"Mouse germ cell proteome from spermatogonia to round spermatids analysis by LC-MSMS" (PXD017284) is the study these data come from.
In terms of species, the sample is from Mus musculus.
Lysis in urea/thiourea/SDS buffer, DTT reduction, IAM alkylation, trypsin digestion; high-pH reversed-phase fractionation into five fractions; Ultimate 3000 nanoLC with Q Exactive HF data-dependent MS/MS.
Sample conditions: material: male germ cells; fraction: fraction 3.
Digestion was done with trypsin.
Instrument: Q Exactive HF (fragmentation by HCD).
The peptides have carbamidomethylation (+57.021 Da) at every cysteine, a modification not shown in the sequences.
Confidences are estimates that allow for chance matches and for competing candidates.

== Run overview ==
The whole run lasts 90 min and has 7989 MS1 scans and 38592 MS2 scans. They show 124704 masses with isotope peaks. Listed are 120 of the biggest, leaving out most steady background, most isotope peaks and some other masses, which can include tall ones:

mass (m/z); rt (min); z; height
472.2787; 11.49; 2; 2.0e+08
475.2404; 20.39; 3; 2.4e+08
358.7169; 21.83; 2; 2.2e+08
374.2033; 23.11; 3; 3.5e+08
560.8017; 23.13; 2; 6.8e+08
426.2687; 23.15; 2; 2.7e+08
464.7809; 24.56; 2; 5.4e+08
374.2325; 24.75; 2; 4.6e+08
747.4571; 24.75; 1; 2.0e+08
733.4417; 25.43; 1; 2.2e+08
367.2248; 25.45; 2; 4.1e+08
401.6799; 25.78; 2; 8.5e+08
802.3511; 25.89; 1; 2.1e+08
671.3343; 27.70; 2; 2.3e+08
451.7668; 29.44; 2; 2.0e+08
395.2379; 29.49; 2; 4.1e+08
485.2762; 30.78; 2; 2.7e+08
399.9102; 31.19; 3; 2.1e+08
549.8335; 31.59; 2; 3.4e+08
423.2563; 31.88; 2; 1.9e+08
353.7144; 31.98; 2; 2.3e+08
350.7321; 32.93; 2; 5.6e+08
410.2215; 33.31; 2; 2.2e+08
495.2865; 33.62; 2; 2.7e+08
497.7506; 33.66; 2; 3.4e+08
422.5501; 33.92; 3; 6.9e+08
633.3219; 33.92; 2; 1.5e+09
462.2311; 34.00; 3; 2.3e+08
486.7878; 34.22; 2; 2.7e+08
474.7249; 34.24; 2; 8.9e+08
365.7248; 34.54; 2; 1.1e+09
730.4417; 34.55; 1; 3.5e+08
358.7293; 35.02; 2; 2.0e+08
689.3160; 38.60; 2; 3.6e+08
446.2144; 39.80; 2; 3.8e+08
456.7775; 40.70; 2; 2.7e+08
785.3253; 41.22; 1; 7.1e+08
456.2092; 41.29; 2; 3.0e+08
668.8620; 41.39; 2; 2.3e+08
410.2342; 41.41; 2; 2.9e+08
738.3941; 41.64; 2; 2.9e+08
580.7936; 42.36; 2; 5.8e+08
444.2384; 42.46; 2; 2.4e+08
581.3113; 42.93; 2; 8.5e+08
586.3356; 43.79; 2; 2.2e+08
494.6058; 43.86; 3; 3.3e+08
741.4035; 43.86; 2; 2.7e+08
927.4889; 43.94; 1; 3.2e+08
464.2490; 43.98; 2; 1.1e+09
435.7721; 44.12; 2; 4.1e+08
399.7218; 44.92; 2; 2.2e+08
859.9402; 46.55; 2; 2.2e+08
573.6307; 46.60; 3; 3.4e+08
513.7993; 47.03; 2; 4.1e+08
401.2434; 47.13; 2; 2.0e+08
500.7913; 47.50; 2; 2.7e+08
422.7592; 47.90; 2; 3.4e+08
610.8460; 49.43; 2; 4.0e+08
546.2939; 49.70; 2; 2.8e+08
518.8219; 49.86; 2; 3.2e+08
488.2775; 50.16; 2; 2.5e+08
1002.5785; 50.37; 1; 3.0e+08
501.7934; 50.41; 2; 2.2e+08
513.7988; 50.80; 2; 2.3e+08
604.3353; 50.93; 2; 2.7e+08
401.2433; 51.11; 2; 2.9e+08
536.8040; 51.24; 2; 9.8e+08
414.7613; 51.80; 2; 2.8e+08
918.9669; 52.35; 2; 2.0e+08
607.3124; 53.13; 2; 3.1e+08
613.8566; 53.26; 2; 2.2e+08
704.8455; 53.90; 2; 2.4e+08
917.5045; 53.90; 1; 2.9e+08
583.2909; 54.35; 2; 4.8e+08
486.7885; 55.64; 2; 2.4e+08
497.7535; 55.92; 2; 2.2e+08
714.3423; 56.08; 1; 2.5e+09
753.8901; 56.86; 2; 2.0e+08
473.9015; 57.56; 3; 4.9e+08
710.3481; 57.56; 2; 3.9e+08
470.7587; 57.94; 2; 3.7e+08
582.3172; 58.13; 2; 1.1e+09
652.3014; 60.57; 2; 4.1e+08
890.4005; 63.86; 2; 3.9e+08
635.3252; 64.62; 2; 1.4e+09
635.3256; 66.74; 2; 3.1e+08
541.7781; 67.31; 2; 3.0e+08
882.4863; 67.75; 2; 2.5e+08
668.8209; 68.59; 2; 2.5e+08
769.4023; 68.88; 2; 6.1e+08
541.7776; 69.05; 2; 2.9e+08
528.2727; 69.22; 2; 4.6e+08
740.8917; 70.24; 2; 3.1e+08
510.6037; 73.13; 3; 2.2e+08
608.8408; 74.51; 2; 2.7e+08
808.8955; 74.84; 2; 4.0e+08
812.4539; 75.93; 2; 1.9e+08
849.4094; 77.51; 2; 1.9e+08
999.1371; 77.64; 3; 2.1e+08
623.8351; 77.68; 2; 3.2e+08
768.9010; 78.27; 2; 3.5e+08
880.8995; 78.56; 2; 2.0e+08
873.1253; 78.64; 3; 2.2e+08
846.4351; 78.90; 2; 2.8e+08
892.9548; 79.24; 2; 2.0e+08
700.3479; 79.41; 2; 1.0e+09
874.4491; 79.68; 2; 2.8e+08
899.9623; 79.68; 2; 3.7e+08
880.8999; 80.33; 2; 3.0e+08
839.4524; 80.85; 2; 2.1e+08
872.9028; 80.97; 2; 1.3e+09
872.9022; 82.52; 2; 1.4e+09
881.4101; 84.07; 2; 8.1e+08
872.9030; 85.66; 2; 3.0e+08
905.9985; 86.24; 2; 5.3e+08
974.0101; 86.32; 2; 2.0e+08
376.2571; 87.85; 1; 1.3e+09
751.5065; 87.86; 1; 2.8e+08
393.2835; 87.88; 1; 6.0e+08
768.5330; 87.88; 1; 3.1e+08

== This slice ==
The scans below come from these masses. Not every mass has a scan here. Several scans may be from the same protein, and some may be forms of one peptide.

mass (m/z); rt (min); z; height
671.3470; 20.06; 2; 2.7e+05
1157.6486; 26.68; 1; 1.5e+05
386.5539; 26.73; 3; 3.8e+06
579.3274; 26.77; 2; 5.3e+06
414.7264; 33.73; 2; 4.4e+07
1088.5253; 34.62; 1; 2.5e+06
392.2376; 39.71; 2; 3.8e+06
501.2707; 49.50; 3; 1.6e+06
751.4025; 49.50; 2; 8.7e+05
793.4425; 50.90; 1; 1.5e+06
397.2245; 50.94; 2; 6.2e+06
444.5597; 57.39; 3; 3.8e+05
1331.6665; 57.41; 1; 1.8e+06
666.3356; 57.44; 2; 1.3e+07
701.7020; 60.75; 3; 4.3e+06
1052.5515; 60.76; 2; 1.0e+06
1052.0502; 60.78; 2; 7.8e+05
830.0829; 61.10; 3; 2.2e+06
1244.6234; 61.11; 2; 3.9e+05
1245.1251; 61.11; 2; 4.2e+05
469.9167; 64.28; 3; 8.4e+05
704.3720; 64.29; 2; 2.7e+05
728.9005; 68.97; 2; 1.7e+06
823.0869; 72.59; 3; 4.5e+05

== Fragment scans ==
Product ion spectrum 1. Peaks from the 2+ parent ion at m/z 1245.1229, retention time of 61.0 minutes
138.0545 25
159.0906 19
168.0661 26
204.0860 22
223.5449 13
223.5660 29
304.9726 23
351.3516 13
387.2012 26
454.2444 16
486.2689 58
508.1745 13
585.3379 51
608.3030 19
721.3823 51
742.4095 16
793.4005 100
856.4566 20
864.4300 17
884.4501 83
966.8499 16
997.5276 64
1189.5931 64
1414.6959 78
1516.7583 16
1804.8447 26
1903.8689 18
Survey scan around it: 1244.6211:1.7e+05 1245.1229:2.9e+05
Candidate: VVSWLVSSDTPQPEVAPPAHESR via the M+1 peak
Certainty: high
From: Segment polarity protein dishevelled homolog DVL-2 (Dvl2, Q60838)
Marked peaks: imm W = 159.0906, int SWL = 387.2012, b4-H2O = 454.2444, int VSWL = 486.2689, b5 = 585.3379, y7 = 793.4005, y8 = 864.4300, y11 = 1189.5931, y13 = 1414.6959, y17 = 1804.8447

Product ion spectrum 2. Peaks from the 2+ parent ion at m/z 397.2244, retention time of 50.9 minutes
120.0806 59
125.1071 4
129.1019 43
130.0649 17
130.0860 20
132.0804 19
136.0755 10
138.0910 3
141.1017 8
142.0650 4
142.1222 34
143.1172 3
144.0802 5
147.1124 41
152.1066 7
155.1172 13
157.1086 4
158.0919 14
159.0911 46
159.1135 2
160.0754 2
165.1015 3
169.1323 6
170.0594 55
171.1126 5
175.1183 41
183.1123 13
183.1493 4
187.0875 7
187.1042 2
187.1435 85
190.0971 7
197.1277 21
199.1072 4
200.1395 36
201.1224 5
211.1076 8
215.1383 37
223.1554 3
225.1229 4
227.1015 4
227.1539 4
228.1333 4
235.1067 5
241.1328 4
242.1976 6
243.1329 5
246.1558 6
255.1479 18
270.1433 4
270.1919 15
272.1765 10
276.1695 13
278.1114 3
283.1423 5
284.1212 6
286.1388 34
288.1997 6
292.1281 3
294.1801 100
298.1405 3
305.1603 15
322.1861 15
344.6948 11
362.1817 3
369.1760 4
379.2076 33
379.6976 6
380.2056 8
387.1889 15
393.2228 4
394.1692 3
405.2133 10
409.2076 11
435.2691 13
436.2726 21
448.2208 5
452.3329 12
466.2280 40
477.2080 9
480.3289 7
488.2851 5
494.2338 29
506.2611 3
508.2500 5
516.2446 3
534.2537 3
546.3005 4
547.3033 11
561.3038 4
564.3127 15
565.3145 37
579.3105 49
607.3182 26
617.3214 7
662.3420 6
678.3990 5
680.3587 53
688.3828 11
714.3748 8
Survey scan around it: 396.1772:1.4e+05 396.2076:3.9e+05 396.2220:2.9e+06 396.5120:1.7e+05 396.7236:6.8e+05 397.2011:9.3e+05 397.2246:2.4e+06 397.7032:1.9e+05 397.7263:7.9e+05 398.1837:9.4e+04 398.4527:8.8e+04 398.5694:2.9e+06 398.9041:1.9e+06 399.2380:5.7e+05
Candidate: ITLGDFK
Certainty: very high
From: Segment polarity protein dishevelled homolog DVL-2 (Dvl2, Q60838)
Marked peaks: imm F = 120.0806, y1-H2O = 129.1019, y1-NH3 = 130.0860, y1 = 147.1124, a2 = 187.1435, b2-H2O = 197.1277, b2 = 215.1383, y2-H2O = 276.1695, int LGD = 286.1388, y2 = 294.1801, int TLGD = 387.1889, y3 = 409.2076, y4-H2O = 448.2208, y4 = 466.2280, y5-H2O = 561.3038, y5 = 579.3105, y6-H2O = 662.3420, y6 = 680.3587

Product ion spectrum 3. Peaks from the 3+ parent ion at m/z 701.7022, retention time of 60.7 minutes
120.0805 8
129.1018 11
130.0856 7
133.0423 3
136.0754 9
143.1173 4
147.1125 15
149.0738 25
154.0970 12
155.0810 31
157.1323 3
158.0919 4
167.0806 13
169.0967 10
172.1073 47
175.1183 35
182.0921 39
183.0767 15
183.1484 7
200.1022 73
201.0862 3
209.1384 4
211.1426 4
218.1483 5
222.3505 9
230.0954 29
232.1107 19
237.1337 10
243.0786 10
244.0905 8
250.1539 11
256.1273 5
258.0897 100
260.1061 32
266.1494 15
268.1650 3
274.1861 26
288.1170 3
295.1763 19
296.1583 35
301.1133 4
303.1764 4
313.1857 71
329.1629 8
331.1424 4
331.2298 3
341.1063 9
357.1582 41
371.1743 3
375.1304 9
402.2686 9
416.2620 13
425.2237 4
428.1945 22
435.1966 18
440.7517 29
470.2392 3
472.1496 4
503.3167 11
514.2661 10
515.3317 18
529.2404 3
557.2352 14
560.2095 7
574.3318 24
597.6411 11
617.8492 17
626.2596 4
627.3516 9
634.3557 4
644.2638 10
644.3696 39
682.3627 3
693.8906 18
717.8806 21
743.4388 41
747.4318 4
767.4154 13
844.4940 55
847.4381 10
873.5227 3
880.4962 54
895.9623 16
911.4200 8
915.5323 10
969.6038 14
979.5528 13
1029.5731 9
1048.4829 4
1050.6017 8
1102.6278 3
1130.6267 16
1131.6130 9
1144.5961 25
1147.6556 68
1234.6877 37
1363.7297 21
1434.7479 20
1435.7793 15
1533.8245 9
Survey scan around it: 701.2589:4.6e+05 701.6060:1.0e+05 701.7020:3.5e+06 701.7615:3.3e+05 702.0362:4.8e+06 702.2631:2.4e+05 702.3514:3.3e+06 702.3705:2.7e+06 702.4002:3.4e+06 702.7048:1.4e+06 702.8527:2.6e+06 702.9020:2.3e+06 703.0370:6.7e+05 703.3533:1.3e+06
Candidate: QALPCVAESPAVHVEVLQR
Certainty: very high
From: Pachytene checkpoint protein 2 homolog (Trip13, Q3UA06)
Marked peaks: imm C(cam) = 133.0423, y1-NH3 = 158.0919, int PA = 169.0967, a2 = 172.1073, y1 = 175.1183, b2-H2O = 182.0921, b2-NH3 = 183.0767, int LP-CO = 183.1484, b2 = 200.1022, int AE = 201.0862, int VH-CO = 209.1384, int LP = 211.1426, int PC-CO = 230.0954, int CV-CO = 232.1107, int VH = 237.1337, int SPA = 256.1273, int PC = 258.0897, int CV = 260.1061, int PAV = 268.1650, int AES = 288.1170, b3-H2O = 295.1763, b3-NH3 = 296.1583, y2 = 303.1764, b3 = 313.1857, int CVA = 331.1424, int PCV = 357.1582, int LPC = 371.1743, y3 = 416.2620, int PCVA = 428.1945, y7++ = 440.7517, int LPCV = 470.2392, y4 = 515.3317, int PCVAE = 557.2352, y10++ = 574.3318, y16+++ = 597.6411, y11++ = 617.8492, int PCVAES = 644.2638, y5 = 644.3696, y12++ = 682.3627, y13++ = 717.8806, y6 = 743.4388, y14++ = 767.4154, y15++ = 847.4381, y7 = 880.4962, y16++ = 895.9623, y9 = 1050.6017, y10-NH3 = 1130.6267, y10 = 1147.6556, y11 = 1234.6877, y12 = 1363.7297, y14 = 1533.8245

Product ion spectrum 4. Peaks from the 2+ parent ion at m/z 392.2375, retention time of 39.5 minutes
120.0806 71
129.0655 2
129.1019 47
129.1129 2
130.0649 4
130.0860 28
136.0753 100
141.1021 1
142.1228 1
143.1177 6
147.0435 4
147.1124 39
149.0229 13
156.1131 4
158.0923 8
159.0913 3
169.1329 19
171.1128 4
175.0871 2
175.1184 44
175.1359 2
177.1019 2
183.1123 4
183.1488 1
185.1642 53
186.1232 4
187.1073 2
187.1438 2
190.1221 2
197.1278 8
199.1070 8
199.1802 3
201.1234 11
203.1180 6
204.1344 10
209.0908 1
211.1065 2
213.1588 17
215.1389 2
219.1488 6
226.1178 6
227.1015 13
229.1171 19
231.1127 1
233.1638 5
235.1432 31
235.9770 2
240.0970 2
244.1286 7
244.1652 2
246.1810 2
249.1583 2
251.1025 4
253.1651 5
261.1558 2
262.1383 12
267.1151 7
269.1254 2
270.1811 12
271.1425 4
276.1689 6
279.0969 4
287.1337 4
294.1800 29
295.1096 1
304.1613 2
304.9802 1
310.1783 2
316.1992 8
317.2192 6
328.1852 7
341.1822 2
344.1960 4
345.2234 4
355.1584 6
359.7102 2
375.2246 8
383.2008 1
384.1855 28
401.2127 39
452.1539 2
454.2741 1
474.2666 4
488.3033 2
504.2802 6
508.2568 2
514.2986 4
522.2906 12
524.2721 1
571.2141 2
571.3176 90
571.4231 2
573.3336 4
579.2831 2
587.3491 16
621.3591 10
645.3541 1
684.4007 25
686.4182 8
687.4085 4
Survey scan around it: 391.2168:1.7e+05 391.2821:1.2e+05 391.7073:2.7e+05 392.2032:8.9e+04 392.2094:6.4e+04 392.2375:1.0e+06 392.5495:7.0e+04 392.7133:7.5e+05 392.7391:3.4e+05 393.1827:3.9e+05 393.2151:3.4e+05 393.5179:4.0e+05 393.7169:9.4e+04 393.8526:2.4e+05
Candidate: VLGIPER
Certainty: very high
From: X-linked retinitis pigmentosa GTPase regulator (Rpgr, Q9R0X5)
Marked peaks: imm R = 129.1129, y1-NH3 = 158.0923, y1 = 175.1184, a2 = 185.1642, b2 = 213.1588, b3 = 270.1811, y2-NH3 = 287.1337, y2 = 304.1613, y3-H2O = 383.2008, y3-NH3 = 384.1855, y3 = 401.2127, y4 = 514.2986, y5 = 571.3176, y6 = 684.4007

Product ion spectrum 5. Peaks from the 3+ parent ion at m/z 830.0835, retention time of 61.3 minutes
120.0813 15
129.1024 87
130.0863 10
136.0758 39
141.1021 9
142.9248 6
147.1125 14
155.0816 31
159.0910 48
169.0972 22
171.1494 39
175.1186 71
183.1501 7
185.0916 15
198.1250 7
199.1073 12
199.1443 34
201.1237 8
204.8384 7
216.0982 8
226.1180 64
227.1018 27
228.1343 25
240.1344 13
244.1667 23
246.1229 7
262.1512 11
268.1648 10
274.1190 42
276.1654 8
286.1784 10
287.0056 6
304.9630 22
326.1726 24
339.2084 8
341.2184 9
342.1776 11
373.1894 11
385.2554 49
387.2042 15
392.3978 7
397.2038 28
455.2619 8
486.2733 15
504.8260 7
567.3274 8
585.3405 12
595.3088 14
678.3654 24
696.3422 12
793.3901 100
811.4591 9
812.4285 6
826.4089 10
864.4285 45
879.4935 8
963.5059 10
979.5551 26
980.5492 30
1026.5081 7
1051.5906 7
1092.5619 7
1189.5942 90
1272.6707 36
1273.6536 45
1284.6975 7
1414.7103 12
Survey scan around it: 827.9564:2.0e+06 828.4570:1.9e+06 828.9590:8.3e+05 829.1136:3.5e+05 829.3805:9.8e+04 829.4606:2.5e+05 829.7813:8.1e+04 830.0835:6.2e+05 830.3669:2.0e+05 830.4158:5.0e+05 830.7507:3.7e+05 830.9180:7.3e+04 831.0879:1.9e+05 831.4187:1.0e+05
Candidate: VVSWLVSSDTPQPEVAPPAHESR
Certainty: very high
From: Segment polarity protein dishevelled homolog DVL-2 (Dvl2, Q60838)
Marked peaks: imm W = 159.0910, a2 = 171.1494, y1 = 175.1186, b2 = 199.1443, y2 = 262.1512, b3-H2O = 268.1648, b3 = 286.1784, int PEV = 326.1726, y3-H2O = 373.1894, int SWL = 387.2042, y7++ = 397.2038, int VSWL = 486.2733, b5-H2O = 567.3274, b5 = 585.3405, y11++ = 595.3088, y6 = 696.3422, y7 = 793.3901, y8 = 864.4285, y9 = 963.5059, y10 = 1092.5619, y11 = 1189.5942, y13 = 1414.7103

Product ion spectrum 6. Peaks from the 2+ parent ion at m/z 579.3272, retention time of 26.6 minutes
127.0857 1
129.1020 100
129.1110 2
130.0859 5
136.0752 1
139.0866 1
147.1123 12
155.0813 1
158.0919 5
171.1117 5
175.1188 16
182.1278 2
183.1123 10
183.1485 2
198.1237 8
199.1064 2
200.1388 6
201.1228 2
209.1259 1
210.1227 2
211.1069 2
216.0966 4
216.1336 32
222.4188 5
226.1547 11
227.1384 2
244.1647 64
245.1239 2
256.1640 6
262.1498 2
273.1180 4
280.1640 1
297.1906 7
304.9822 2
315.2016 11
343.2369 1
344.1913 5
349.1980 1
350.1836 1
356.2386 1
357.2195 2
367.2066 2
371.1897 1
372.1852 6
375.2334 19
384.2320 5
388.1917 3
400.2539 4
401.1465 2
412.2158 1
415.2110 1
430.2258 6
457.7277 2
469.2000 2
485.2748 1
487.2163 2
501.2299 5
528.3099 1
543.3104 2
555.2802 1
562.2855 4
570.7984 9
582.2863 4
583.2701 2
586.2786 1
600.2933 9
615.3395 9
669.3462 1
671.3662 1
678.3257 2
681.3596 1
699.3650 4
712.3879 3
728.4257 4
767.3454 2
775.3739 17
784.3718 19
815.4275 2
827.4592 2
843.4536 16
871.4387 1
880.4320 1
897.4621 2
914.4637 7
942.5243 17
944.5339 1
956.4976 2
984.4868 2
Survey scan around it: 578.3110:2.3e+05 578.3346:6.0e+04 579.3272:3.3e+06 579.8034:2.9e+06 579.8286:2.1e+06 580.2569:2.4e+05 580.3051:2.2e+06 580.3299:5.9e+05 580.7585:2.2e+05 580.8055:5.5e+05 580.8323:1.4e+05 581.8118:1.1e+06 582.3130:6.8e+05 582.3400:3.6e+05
Candidate: SKVDISQGVPK
Certainty: very high
From: 60S ribosomal export protein NMD3 (Nmd3, Q99L48)
Marked peaks: y1-H2O = 129.1020, y1-NH3 = 130.0859, y1 = 147.1123, b2-H2O = 198.1237, b2-NH3 = 199.1064, b2 = 216.1336, y2-H2O = 226.1547, y2-NH3 = 227.1384, y2 = 244.1647, int SQG = 273.1180, b3-H2O = 297.1906, b3 = 315.2016, y3 = 343.2369, b7-NH3++ = 371.1897, int SQGV = 372.1852, y4 = 400.2539, b4-H2O = 412.2158, b4 = 430.2258, y5 = 528.3099, b5 = 543.3104, y6 = 615.3395, y7 = 728.4257, b8 = 815.4275, y8 = 843.4536, b9-NH3 = 897.4621, y9 = 942.5243
Likely also present: QVRPGMDLSR (2+), giving y1 = 175.1188, y2 = 262.1498, y3 = 375.2334, b3 = 384.2320, b6 = 669.3462, y6 = 678.3257, y7 = 775.3739, b7 = 784.3718, b9 = 984.4868

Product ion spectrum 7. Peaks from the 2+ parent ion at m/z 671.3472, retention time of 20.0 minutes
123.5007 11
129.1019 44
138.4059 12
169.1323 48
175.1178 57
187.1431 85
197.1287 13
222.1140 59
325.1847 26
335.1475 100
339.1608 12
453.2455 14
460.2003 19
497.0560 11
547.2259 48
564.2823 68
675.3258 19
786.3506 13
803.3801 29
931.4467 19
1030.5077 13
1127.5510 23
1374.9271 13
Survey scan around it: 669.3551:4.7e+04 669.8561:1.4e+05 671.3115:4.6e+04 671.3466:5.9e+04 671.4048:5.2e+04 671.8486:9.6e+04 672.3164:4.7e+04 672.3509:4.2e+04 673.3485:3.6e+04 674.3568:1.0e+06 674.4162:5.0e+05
Candidate: TLPVQQKPDCR
Certainty: very high
From: Alpha-ketoglutarate-dependent dioxygenase FTO (Fto, Q8BGW1)
Marked peaks: y1 = 175.1178, a2 = 187.1431, b2-H2O = 197.1287, int PVQ = 325.1847, y2 = 335.1475, int PVQQ = 453.2455, y4 = 547.2259, y9++ = 564.2823, y5 = 675.3258, y6-NH3 = 786.3506, y6 = 803.3801, y7 = 931.4467, y8 = 1030.5077, y9 = 1127.5510

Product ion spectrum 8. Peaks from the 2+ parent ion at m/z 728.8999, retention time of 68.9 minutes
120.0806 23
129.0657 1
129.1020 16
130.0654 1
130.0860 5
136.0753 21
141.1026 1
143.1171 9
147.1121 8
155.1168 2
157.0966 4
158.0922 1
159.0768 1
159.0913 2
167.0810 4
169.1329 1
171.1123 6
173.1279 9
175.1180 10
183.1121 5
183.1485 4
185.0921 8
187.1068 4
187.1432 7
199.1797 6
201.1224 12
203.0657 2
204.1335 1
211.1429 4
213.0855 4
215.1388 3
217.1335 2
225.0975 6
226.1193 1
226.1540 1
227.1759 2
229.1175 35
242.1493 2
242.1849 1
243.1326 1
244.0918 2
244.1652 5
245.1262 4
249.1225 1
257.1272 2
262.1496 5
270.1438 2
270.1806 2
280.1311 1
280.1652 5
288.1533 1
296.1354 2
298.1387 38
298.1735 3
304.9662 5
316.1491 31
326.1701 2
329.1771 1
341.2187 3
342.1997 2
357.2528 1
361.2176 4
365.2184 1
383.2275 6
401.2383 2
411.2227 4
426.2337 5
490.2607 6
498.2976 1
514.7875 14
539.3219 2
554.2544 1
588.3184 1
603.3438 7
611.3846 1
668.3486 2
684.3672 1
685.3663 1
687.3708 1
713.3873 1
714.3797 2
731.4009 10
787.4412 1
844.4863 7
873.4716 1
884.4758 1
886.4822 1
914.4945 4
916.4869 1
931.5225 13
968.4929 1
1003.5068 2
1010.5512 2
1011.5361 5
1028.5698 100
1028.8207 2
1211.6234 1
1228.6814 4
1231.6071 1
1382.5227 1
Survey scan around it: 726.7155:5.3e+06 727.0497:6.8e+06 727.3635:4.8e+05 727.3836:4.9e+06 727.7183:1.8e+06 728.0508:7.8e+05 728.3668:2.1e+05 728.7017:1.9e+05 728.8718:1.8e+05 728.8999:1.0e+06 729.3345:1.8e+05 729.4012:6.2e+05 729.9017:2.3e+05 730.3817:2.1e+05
Candidate: LDSLPSLQIEVSR
Certainty: very high
From: Nuclear cap-binding protein subunit 3 (Ncbp3, Q8BZR9)
Marked peaks: int PS-CO = 157.0966, y1-NH3 = 158.0922, int PS-H2O = 167.0810, y1 = 175.1180, int LP-CO = 183.1485, int PS = 185.0921, int VS = 187.1068, a2 = 201.1224, int DS = 203.0657, int LP = 211.1429, int IE-CO = 215.1388, b2 = 229.1175, int LQ = 242.1493, int IE = 243.1326, y2-NH3 = 245.1262, y2 = 262.1496, int SLP-H2O = 280.1652, a3 = 288.1533, b3-H2O = 298.1387, int SLP = 298.1735, b3 = 316.1491, y3 = 361.2176, b4-H2O = 411.2227, int PSLQ = 426.2337, y4 = 490.2607, y9++ = 514.7875, y5 = 603.3438, y6-H2O = 713.3873, y6-NH3 = 714.3797, y6 = 731.4009, y7 = 844.4863, y8-NH3 = 914.4945, y8 = 931.5225, y9-H2O = 1010.5512, y9-NH3 = 1011.5361, y9 = 1028.5698, y11 = 1228.6814
Likely also present: LLDISELNTVGAGR (2+), giving b2 = 227.1759, b3 = 342.1997, y8 = 787.4412, y9 = 916.4869, y10 = 1003.5068

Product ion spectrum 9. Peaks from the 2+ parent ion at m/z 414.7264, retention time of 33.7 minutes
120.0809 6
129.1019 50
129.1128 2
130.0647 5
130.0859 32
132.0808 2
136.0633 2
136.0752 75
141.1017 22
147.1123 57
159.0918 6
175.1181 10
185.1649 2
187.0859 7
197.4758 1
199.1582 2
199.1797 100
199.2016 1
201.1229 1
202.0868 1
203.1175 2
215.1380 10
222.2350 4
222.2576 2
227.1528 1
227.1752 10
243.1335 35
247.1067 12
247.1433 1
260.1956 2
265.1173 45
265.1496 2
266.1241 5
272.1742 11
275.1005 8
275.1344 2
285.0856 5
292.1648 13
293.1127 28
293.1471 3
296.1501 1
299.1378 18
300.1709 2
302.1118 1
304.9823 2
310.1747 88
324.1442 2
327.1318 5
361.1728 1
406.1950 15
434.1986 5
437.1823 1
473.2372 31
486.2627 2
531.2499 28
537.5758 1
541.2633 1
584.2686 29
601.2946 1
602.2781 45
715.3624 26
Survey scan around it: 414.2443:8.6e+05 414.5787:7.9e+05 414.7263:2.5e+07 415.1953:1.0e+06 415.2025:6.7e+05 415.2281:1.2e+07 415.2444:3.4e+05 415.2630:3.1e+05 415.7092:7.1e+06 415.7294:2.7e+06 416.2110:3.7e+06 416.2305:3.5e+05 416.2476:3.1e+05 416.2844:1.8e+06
Candidate: unidentified

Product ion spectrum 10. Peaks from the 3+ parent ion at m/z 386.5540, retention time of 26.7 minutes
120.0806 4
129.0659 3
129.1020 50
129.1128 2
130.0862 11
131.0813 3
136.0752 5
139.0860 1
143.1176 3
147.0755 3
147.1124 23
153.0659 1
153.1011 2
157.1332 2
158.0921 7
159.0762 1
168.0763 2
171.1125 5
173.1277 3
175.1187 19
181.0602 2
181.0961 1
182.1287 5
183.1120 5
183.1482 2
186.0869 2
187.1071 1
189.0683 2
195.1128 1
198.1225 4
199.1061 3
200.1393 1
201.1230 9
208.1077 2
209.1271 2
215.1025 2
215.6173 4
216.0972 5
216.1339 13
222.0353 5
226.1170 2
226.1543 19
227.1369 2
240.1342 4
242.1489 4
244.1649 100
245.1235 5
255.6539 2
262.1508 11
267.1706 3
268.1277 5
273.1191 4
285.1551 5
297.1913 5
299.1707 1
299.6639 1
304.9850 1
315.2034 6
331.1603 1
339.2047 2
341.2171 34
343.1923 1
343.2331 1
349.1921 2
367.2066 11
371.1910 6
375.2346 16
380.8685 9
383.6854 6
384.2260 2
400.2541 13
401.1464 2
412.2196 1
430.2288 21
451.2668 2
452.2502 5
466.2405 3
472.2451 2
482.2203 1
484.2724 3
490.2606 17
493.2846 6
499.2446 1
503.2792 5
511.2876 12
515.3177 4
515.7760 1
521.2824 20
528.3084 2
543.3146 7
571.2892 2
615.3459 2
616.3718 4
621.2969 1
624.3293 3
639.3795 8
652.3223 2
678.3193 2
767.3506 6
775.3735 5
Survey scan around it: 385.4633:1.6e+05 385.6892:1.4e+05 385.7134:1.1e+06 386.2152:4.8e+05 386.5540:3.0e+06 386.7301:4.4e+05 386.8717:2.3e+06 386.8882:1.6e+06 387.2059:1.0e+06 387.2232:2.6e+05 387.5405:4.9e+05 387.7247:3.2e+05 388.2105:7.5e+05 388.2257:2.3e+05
The same neutral mass as scan 6, at another charge and at about the same time. The peaks in common include scan 6's b4, b5, y1, y2, y3, y4, y5 and y6.
Candidate: SKVDISQGVPK
Certainty: very high
From: 60S ribosomal export protein NMD3 (Nmd3, Q99L48)
Marked peaks: y1-H2O = 129.1020, y1-NH3 = 130.0862, y1 = 147.1124, b2-H2O = 198.1225, b2-NH3 = 199.1061, b4++ = 215.6173, b2 = 216.1339, y2-H2O = 226.1543, y2-NH3 = 227.1369, y2 = 244.1649, int SQG = 273.1191, int QGV = 285.1551, b3-H2O = 297.1913, y6-H2O++ = 299.1707, y6-NH3++ = 299.6639, b3 = 315.2034, y3 = 343.2331, b7-NH3++ = 371.1910, y4 = 400.2541, b4-H2O = 412.2196, b4 = 430.2288, y5-NH3 = 511.2876, a5 = 515.3177, y5 = 528.3084, b5 = 543.3146, y6 = 615.3459
Likely also present: QVRPGMDLSR (3+), giving y1 = 175.1187, y2 = 262.1508, y3 = 375.2346, y4 = 490.2606, y5 = 621.2969, y6 = 678.3193, y7 = 775.3735

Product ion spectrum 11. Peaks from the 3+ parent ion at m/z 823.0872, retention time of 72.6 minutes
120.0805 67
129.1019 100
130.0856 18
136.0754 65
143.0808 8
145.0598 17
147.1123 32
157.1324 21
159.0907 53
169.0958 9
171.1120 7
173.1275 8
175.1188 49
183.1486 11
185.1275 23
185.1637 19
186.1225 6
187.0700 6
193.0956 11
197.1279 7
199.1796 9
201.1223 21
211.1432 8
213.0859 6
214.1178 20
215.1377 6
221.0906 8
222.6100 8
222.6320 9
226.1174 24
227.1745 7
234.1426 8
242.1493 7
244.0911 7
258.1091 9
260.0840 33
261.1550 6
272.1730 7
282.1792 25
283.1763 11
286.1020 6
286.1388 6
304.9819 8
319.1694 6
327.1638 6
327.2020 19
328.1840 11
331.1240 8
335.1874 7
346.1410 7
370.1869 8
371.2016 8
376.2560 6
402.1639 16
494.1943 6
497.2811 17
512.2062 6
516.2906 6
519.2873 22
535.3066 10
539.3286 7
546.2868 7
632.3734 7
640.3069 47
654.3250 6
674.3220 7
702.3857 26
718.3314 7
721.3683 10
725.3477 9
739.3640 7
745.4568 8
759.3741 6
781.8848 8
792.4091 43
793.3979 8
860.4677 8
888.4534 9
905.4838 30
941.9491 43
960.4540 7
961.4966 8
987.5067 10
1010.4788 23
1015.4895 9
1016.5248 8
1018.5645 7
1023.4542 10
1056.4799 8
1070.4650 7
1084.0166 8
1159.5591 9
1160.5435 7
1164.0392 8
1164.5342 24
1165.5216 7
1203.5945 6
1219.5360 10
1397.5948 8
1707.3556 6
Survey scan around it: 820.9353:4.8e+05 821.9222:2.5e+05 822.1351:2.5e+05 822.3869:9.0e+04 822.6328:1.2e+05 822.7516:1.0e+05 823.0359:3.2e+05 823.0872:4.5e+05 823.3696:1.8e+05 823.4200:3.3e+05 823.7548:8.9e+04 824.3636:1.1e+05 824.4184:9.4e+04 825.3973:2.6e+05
Candidate: KVSTEGHLYN(deam)GFNIIAADLSTSK via the M+1 peak
Certainty: moderate
Competing matches: KVSTEGHLYNGFN(deam)IIAADLSTSK via the M+1 peak (very low)
From: Transport and Golgi organization 2 homolog (Tango2, P54797)
Marked peaks under the best match: imm F = 120.0805, y1-H2O = 129.1019, y1-NH3 = 130.0856, imm Y = 136.0754, y1 = 147.1123, y3-H2O++ = 159.0907, b2-NH3 = 211.1432, y2 = 234.1426, y3 = 335.1874, b7++ = 370.1869, y5 = 535.3066, y7 = 721.3683, b7 = 739.3640, y8 = 792.4091, y9-NH3 = 888.4534, y9 = 905.4838, y18++ = 961.4966, y10 = 1018.5645, b22++ = 1160.5435

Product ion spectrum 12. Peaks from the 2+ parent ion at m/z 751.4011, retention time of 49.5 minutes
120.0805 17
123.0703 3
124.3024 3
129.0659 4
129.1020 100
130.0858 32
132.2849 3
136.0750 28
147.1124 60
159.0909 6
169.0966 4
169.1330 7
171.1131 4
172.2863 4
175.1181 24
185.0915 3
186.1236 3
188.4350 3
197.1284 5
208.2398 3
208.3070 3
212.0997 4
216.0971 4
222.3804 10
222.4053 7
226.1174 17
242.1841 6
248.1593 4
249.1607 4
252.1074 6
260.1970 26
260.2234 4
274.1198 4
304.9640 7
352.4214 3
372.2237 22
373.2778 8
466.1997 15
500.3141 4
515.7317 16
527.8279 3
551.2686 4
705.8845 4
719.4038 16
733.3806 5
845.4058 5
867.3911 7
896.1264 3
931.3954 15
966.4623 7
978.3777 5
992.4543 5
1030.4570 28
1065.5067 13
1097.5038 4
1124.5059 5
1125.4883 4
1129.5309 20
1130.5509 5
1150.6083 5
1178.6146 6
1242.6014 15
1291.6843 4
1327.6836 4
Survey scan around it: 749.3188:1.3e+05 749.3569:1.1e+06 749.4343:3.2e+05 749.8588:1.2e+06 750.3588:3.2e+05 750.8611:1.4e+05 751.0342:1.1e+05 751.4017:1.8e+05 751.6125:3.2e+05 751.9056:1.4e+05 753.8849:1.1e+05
Candidate: M(ox)NSDRVPDVVLIK
Certainty: high
From: 60S ribosomal export protein NMD3 (Nmd3, Q99L48)
Marked peaks: y1-H2O = 129.1020, y1-NH3 = 130.0858, y1 = 147.1124, y2-H2O = 242.1841, y2 = 260.1970, y3 = 373.2778, b8++ = 466.1997, b9++ = 515.7317, p-CH4SO++ = 719.4038, b8-CH4SO = 867.3911, b8 = 931.3954, b9-CH4SO = 966.4623, b9 = 1030.4570, b10 = 1129.5309, b11-CH4SO = 1178.6146, b11 = 1242.6014

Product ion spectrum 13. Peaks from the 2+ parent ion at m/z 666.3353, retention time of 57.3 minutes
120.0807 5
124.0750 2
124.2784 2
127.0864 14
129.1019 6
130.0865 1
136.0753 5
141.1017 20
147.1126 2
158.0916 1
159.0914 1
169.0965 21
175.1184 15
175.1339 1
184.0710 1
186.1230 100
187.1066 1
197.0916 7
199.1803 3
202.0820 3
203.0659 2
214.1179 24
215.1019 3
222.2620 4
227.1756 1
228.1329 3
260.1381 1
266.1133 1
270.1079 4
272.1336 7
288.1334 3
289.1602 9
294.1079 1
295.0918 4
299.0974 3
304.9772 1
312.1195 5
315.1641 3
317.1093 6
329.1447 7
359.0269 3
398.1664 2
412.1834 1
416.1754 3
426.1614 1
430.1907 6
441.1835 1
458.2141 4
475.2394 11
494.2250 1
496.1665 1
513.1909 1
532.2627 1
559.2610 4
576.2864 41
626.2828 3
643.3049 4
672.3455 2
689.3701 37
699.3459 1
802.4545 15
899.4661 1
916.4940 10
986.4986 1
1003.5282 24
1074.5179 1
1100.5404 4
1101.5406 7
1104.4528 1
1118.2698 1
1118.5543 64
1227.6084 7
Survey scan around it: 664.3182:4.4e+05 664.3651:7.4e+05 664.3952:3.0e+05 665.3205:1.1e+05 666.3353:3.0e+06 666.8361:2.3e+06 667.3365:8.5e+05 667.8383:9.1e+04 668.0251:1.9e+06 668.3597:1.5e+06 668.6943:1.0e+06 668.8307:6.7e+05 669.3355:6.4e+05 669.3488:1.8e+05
Candidate: NVDSNLITWNR
Certainty: very high
From: Pachytene checkpoint protein 2 homolog (Trip13, Q3UA06)
Marked peaks: y1-NH3 = 158.0916, imm W = 159.0914, y1 = 175.1184, int SN-H2O = 184.0710, a2 = 186.1230, int VD-CO = 187.1066, b2-NH3 = 197.0916, int LI-CO = 199.1803, int SN = 202.0820, int DS = 203.0659, b2 = 214.1179, int VD = 215.1019, int LI = 227.1756, int NL = 228.1329, int TW-CO = 260.1381, y2-NH3 = 272.1336, int TW = 288.1334, y2 = 289.1602, int DSN-H2O = 299.0974, b3-NH3 = 312.1195, int SNL = 315.1641, int DSN = 317.1093, b3 = 329.1447, b4-H2O = 398.1664, b4 = 416.1754, int DSNL = 430.1907, y3-NH3 = 458.2141, y3 = 475.2394, b5-NH3 = 513.1909, y4-NH3 = 559.2610, y4 = 576.2864, b6 = 643.3049, y5-NH3 = 672.3455, y5 = 689.3701, y6 = 802.4545, y7-NH3 = 899.4661, y7 = 916.4940, y8-NH3 = 986.4986, y8 = 1003.5282, y9-H2O = 1100.5404, y9 = 1118.5543

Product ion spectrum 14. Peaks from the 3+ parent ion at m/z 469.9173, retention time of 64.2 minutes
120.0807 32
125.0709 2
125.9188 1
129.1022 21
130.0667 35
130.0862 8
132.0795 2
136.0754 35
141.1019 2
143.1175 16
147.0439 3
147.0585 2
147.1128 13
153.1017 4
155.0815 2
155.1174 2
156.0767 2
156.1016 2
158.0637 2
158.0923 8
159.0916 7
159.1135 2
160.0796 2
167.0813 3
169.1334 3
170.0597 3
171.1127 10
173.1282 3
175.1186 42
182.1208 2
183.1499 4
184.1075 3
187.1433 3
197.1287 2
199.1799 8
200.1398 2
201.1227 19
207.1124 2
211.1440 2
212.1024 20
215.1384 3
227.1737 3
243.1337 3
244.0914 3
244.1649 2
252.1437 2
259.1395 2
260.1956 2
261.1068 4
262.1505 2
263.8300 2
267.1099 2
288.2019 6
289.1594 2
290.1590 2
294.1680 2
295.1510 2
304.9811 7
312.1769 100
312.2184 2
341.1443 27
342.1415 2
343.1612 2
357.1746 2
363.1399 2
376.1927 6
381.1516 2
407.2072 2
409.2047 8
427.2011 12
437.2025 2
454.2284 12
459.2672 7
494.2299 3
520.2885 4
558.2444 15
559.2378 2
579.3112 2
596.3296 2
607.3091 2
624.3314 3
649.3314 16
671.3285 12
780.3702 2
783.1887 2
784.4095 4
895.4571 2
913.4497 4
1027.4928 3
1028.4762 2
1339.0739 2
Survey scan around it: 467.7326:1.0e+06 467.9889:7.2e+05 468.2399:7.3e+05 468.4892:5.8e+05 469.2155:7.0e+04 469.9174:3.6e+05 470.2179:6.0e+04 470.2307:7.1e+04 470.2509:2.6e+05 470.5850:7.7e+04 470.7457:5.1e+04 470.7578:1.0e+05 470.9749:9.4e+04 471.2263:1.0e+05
Candidate: LGLPNELLMN(deam)HR
Certainty: very high
From: X-linked retinitis pigmentosa GTPase regulator (Rpgr, Q9R0X5)
Marked peaks: a2 = 143.1175, b2-H2O = 153.1017, y1-NH3 = 158.0923, b2 = 171.1127, y1 = 175.1186, y2-H2O = 294.1680, y2-NH3 = 295.1510, y2 = 312.1769, int PNE = 341.1443, int NEL = 357.1746, y3 = 427.2011, int LPNE = 454.2284, y4 = 558.2444, b6-NH3 = 607.3091, b6 = 624.3314, y5 = 671.3285, y6 = 784.4095, y7 = 913.4497, y8 = 1027.4928

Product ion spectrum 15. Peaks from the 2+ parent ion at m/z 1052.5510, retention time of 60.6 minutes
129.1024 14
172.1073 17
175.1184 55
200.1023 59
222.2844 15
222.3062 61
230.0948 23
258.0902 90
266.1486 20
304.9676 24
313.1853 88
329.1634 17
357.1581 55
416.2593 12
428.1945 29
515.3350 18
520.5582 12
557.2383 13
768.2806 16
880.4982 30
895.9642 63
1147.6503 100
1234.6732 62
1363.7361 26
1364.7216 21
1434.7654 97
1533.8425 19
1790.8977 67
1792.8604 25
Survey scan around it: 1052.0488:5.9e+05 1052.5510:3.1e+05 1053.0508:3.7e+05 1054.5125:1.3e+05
Candidate: QALPCVAESPAVHVEVLQR via the M+1 peak
Certainty: very high
From: Pachytene checkpoint protein 2 homolog (Trip13, Q3UA06)
Marked peaks: a2 = 172.1073, y1 = 175.1184, b2 = 200.1023, int PC-CO = 230.0948, int PC = 258.0902, b3 = 313.1853, int PCV = 357.1581, y3 = 416.2593, int PCVA = 428.1945, y4 = 515.3350, int PCVAE = 557.2383, y7 = 880.4982, y16++ = 895.9642, y10 = 1147.6503, y11 = 1234.6732, y12 = 1363.7361, y13 = 1434.7654, y14 = 1533.8425, y16 = 1790.8977

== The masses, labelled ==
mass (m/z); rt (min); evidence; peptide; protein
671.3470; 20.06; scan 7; TLPVQQKPDCR; Fto
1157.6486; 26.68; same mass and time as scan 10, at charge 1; SKVDISQGVPK; Nmd3
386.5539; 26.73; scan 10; SKVDISQGVPK; Nmd3
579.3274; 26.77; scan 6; SKVDISQGVPK; Nmd3
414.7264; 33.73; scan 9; not assigned; -
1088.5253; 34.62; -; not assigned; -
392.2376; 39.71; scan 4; VLGIPER; Rpgr
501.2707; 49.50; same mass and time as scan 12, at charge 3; M(ox)NSDRVPDVVLIK; Nmd3
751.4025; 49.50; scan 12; M(ox)NSDRVPDVVLIK; Nmd3
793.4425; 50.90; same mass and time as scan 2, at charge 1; ITLGDFK; Dvl2
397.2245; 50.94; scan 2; ITLGDFK; Dvl2
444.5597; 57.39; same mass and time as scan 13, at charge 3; NVDSNLITWNR; Trip13
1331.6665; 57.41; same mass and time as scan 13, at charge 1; NVDSNLITWNR; Trip13
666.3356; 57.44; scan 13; NVDSNLITWNR; Trip13
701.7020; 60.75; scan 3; QALPCVAESPAVHVEVLQR; Trip13
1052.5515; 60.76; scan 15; QALPCVAESPAVHVEVLQR via the M+1 peak; Trip13
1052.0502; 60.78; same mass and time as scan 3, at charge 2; QALPCVAESPAVHVEVLQR; Trip13
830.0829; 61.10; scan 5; VVSWLVSSDTPQPEVAPPAHESR; Dvl2
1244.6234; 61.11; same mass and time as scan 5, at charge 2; VVSWLVSSDTPQPEVAPPAHESR; Dvl2
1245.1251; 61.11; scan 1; VVSWLVSSDTPQPEVAPPAHESR via the M+1 peak; Dvl2
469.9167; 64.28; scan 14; LGLPNELLMN(deam)HR; Rpgr
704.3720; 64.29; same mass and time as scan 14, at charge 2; LGLPNELLMN(deam)HR; Rpgr
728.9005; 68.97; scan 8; LDSLPSLQIEVSR; Ncbp3
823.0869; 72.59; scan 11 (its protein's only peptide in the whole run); KVSTEGHLYN(deam)GFNIIAADLSTSK via the M+1 peak (uncertain); Tango2 (rests on one peptide)

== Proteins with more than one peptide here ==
- Scans 1, 2 and 5: 2 peptides of Segment polarity protein dishevelled homolog DVL-2 (Dvl2, Q60838). These scans cover residues 38-44 and 85-107 of its 736 residues.
- Scans 3, 13 and 15: 2 peptides of Pachytene checkpoint protein 2 homolog (Trip13, Q3UA06). These scans cover residues 10-28 and 163-173 of its 432 residues.
- Scans 4 and 14: 2 peptides of X-linked retinitis pigmentosa GTPase regulator (Rpgr, Q9R0X5). These scans cover residues 222-233 and 238-244 of its 1001 residues.
- Scans 6, 10 and 12: 2 peptides of 60S ribosomal export protein NMD3 (Nmd3, Q99L48). These scans cover residues 38-48 and 393-405 of its 503 residues.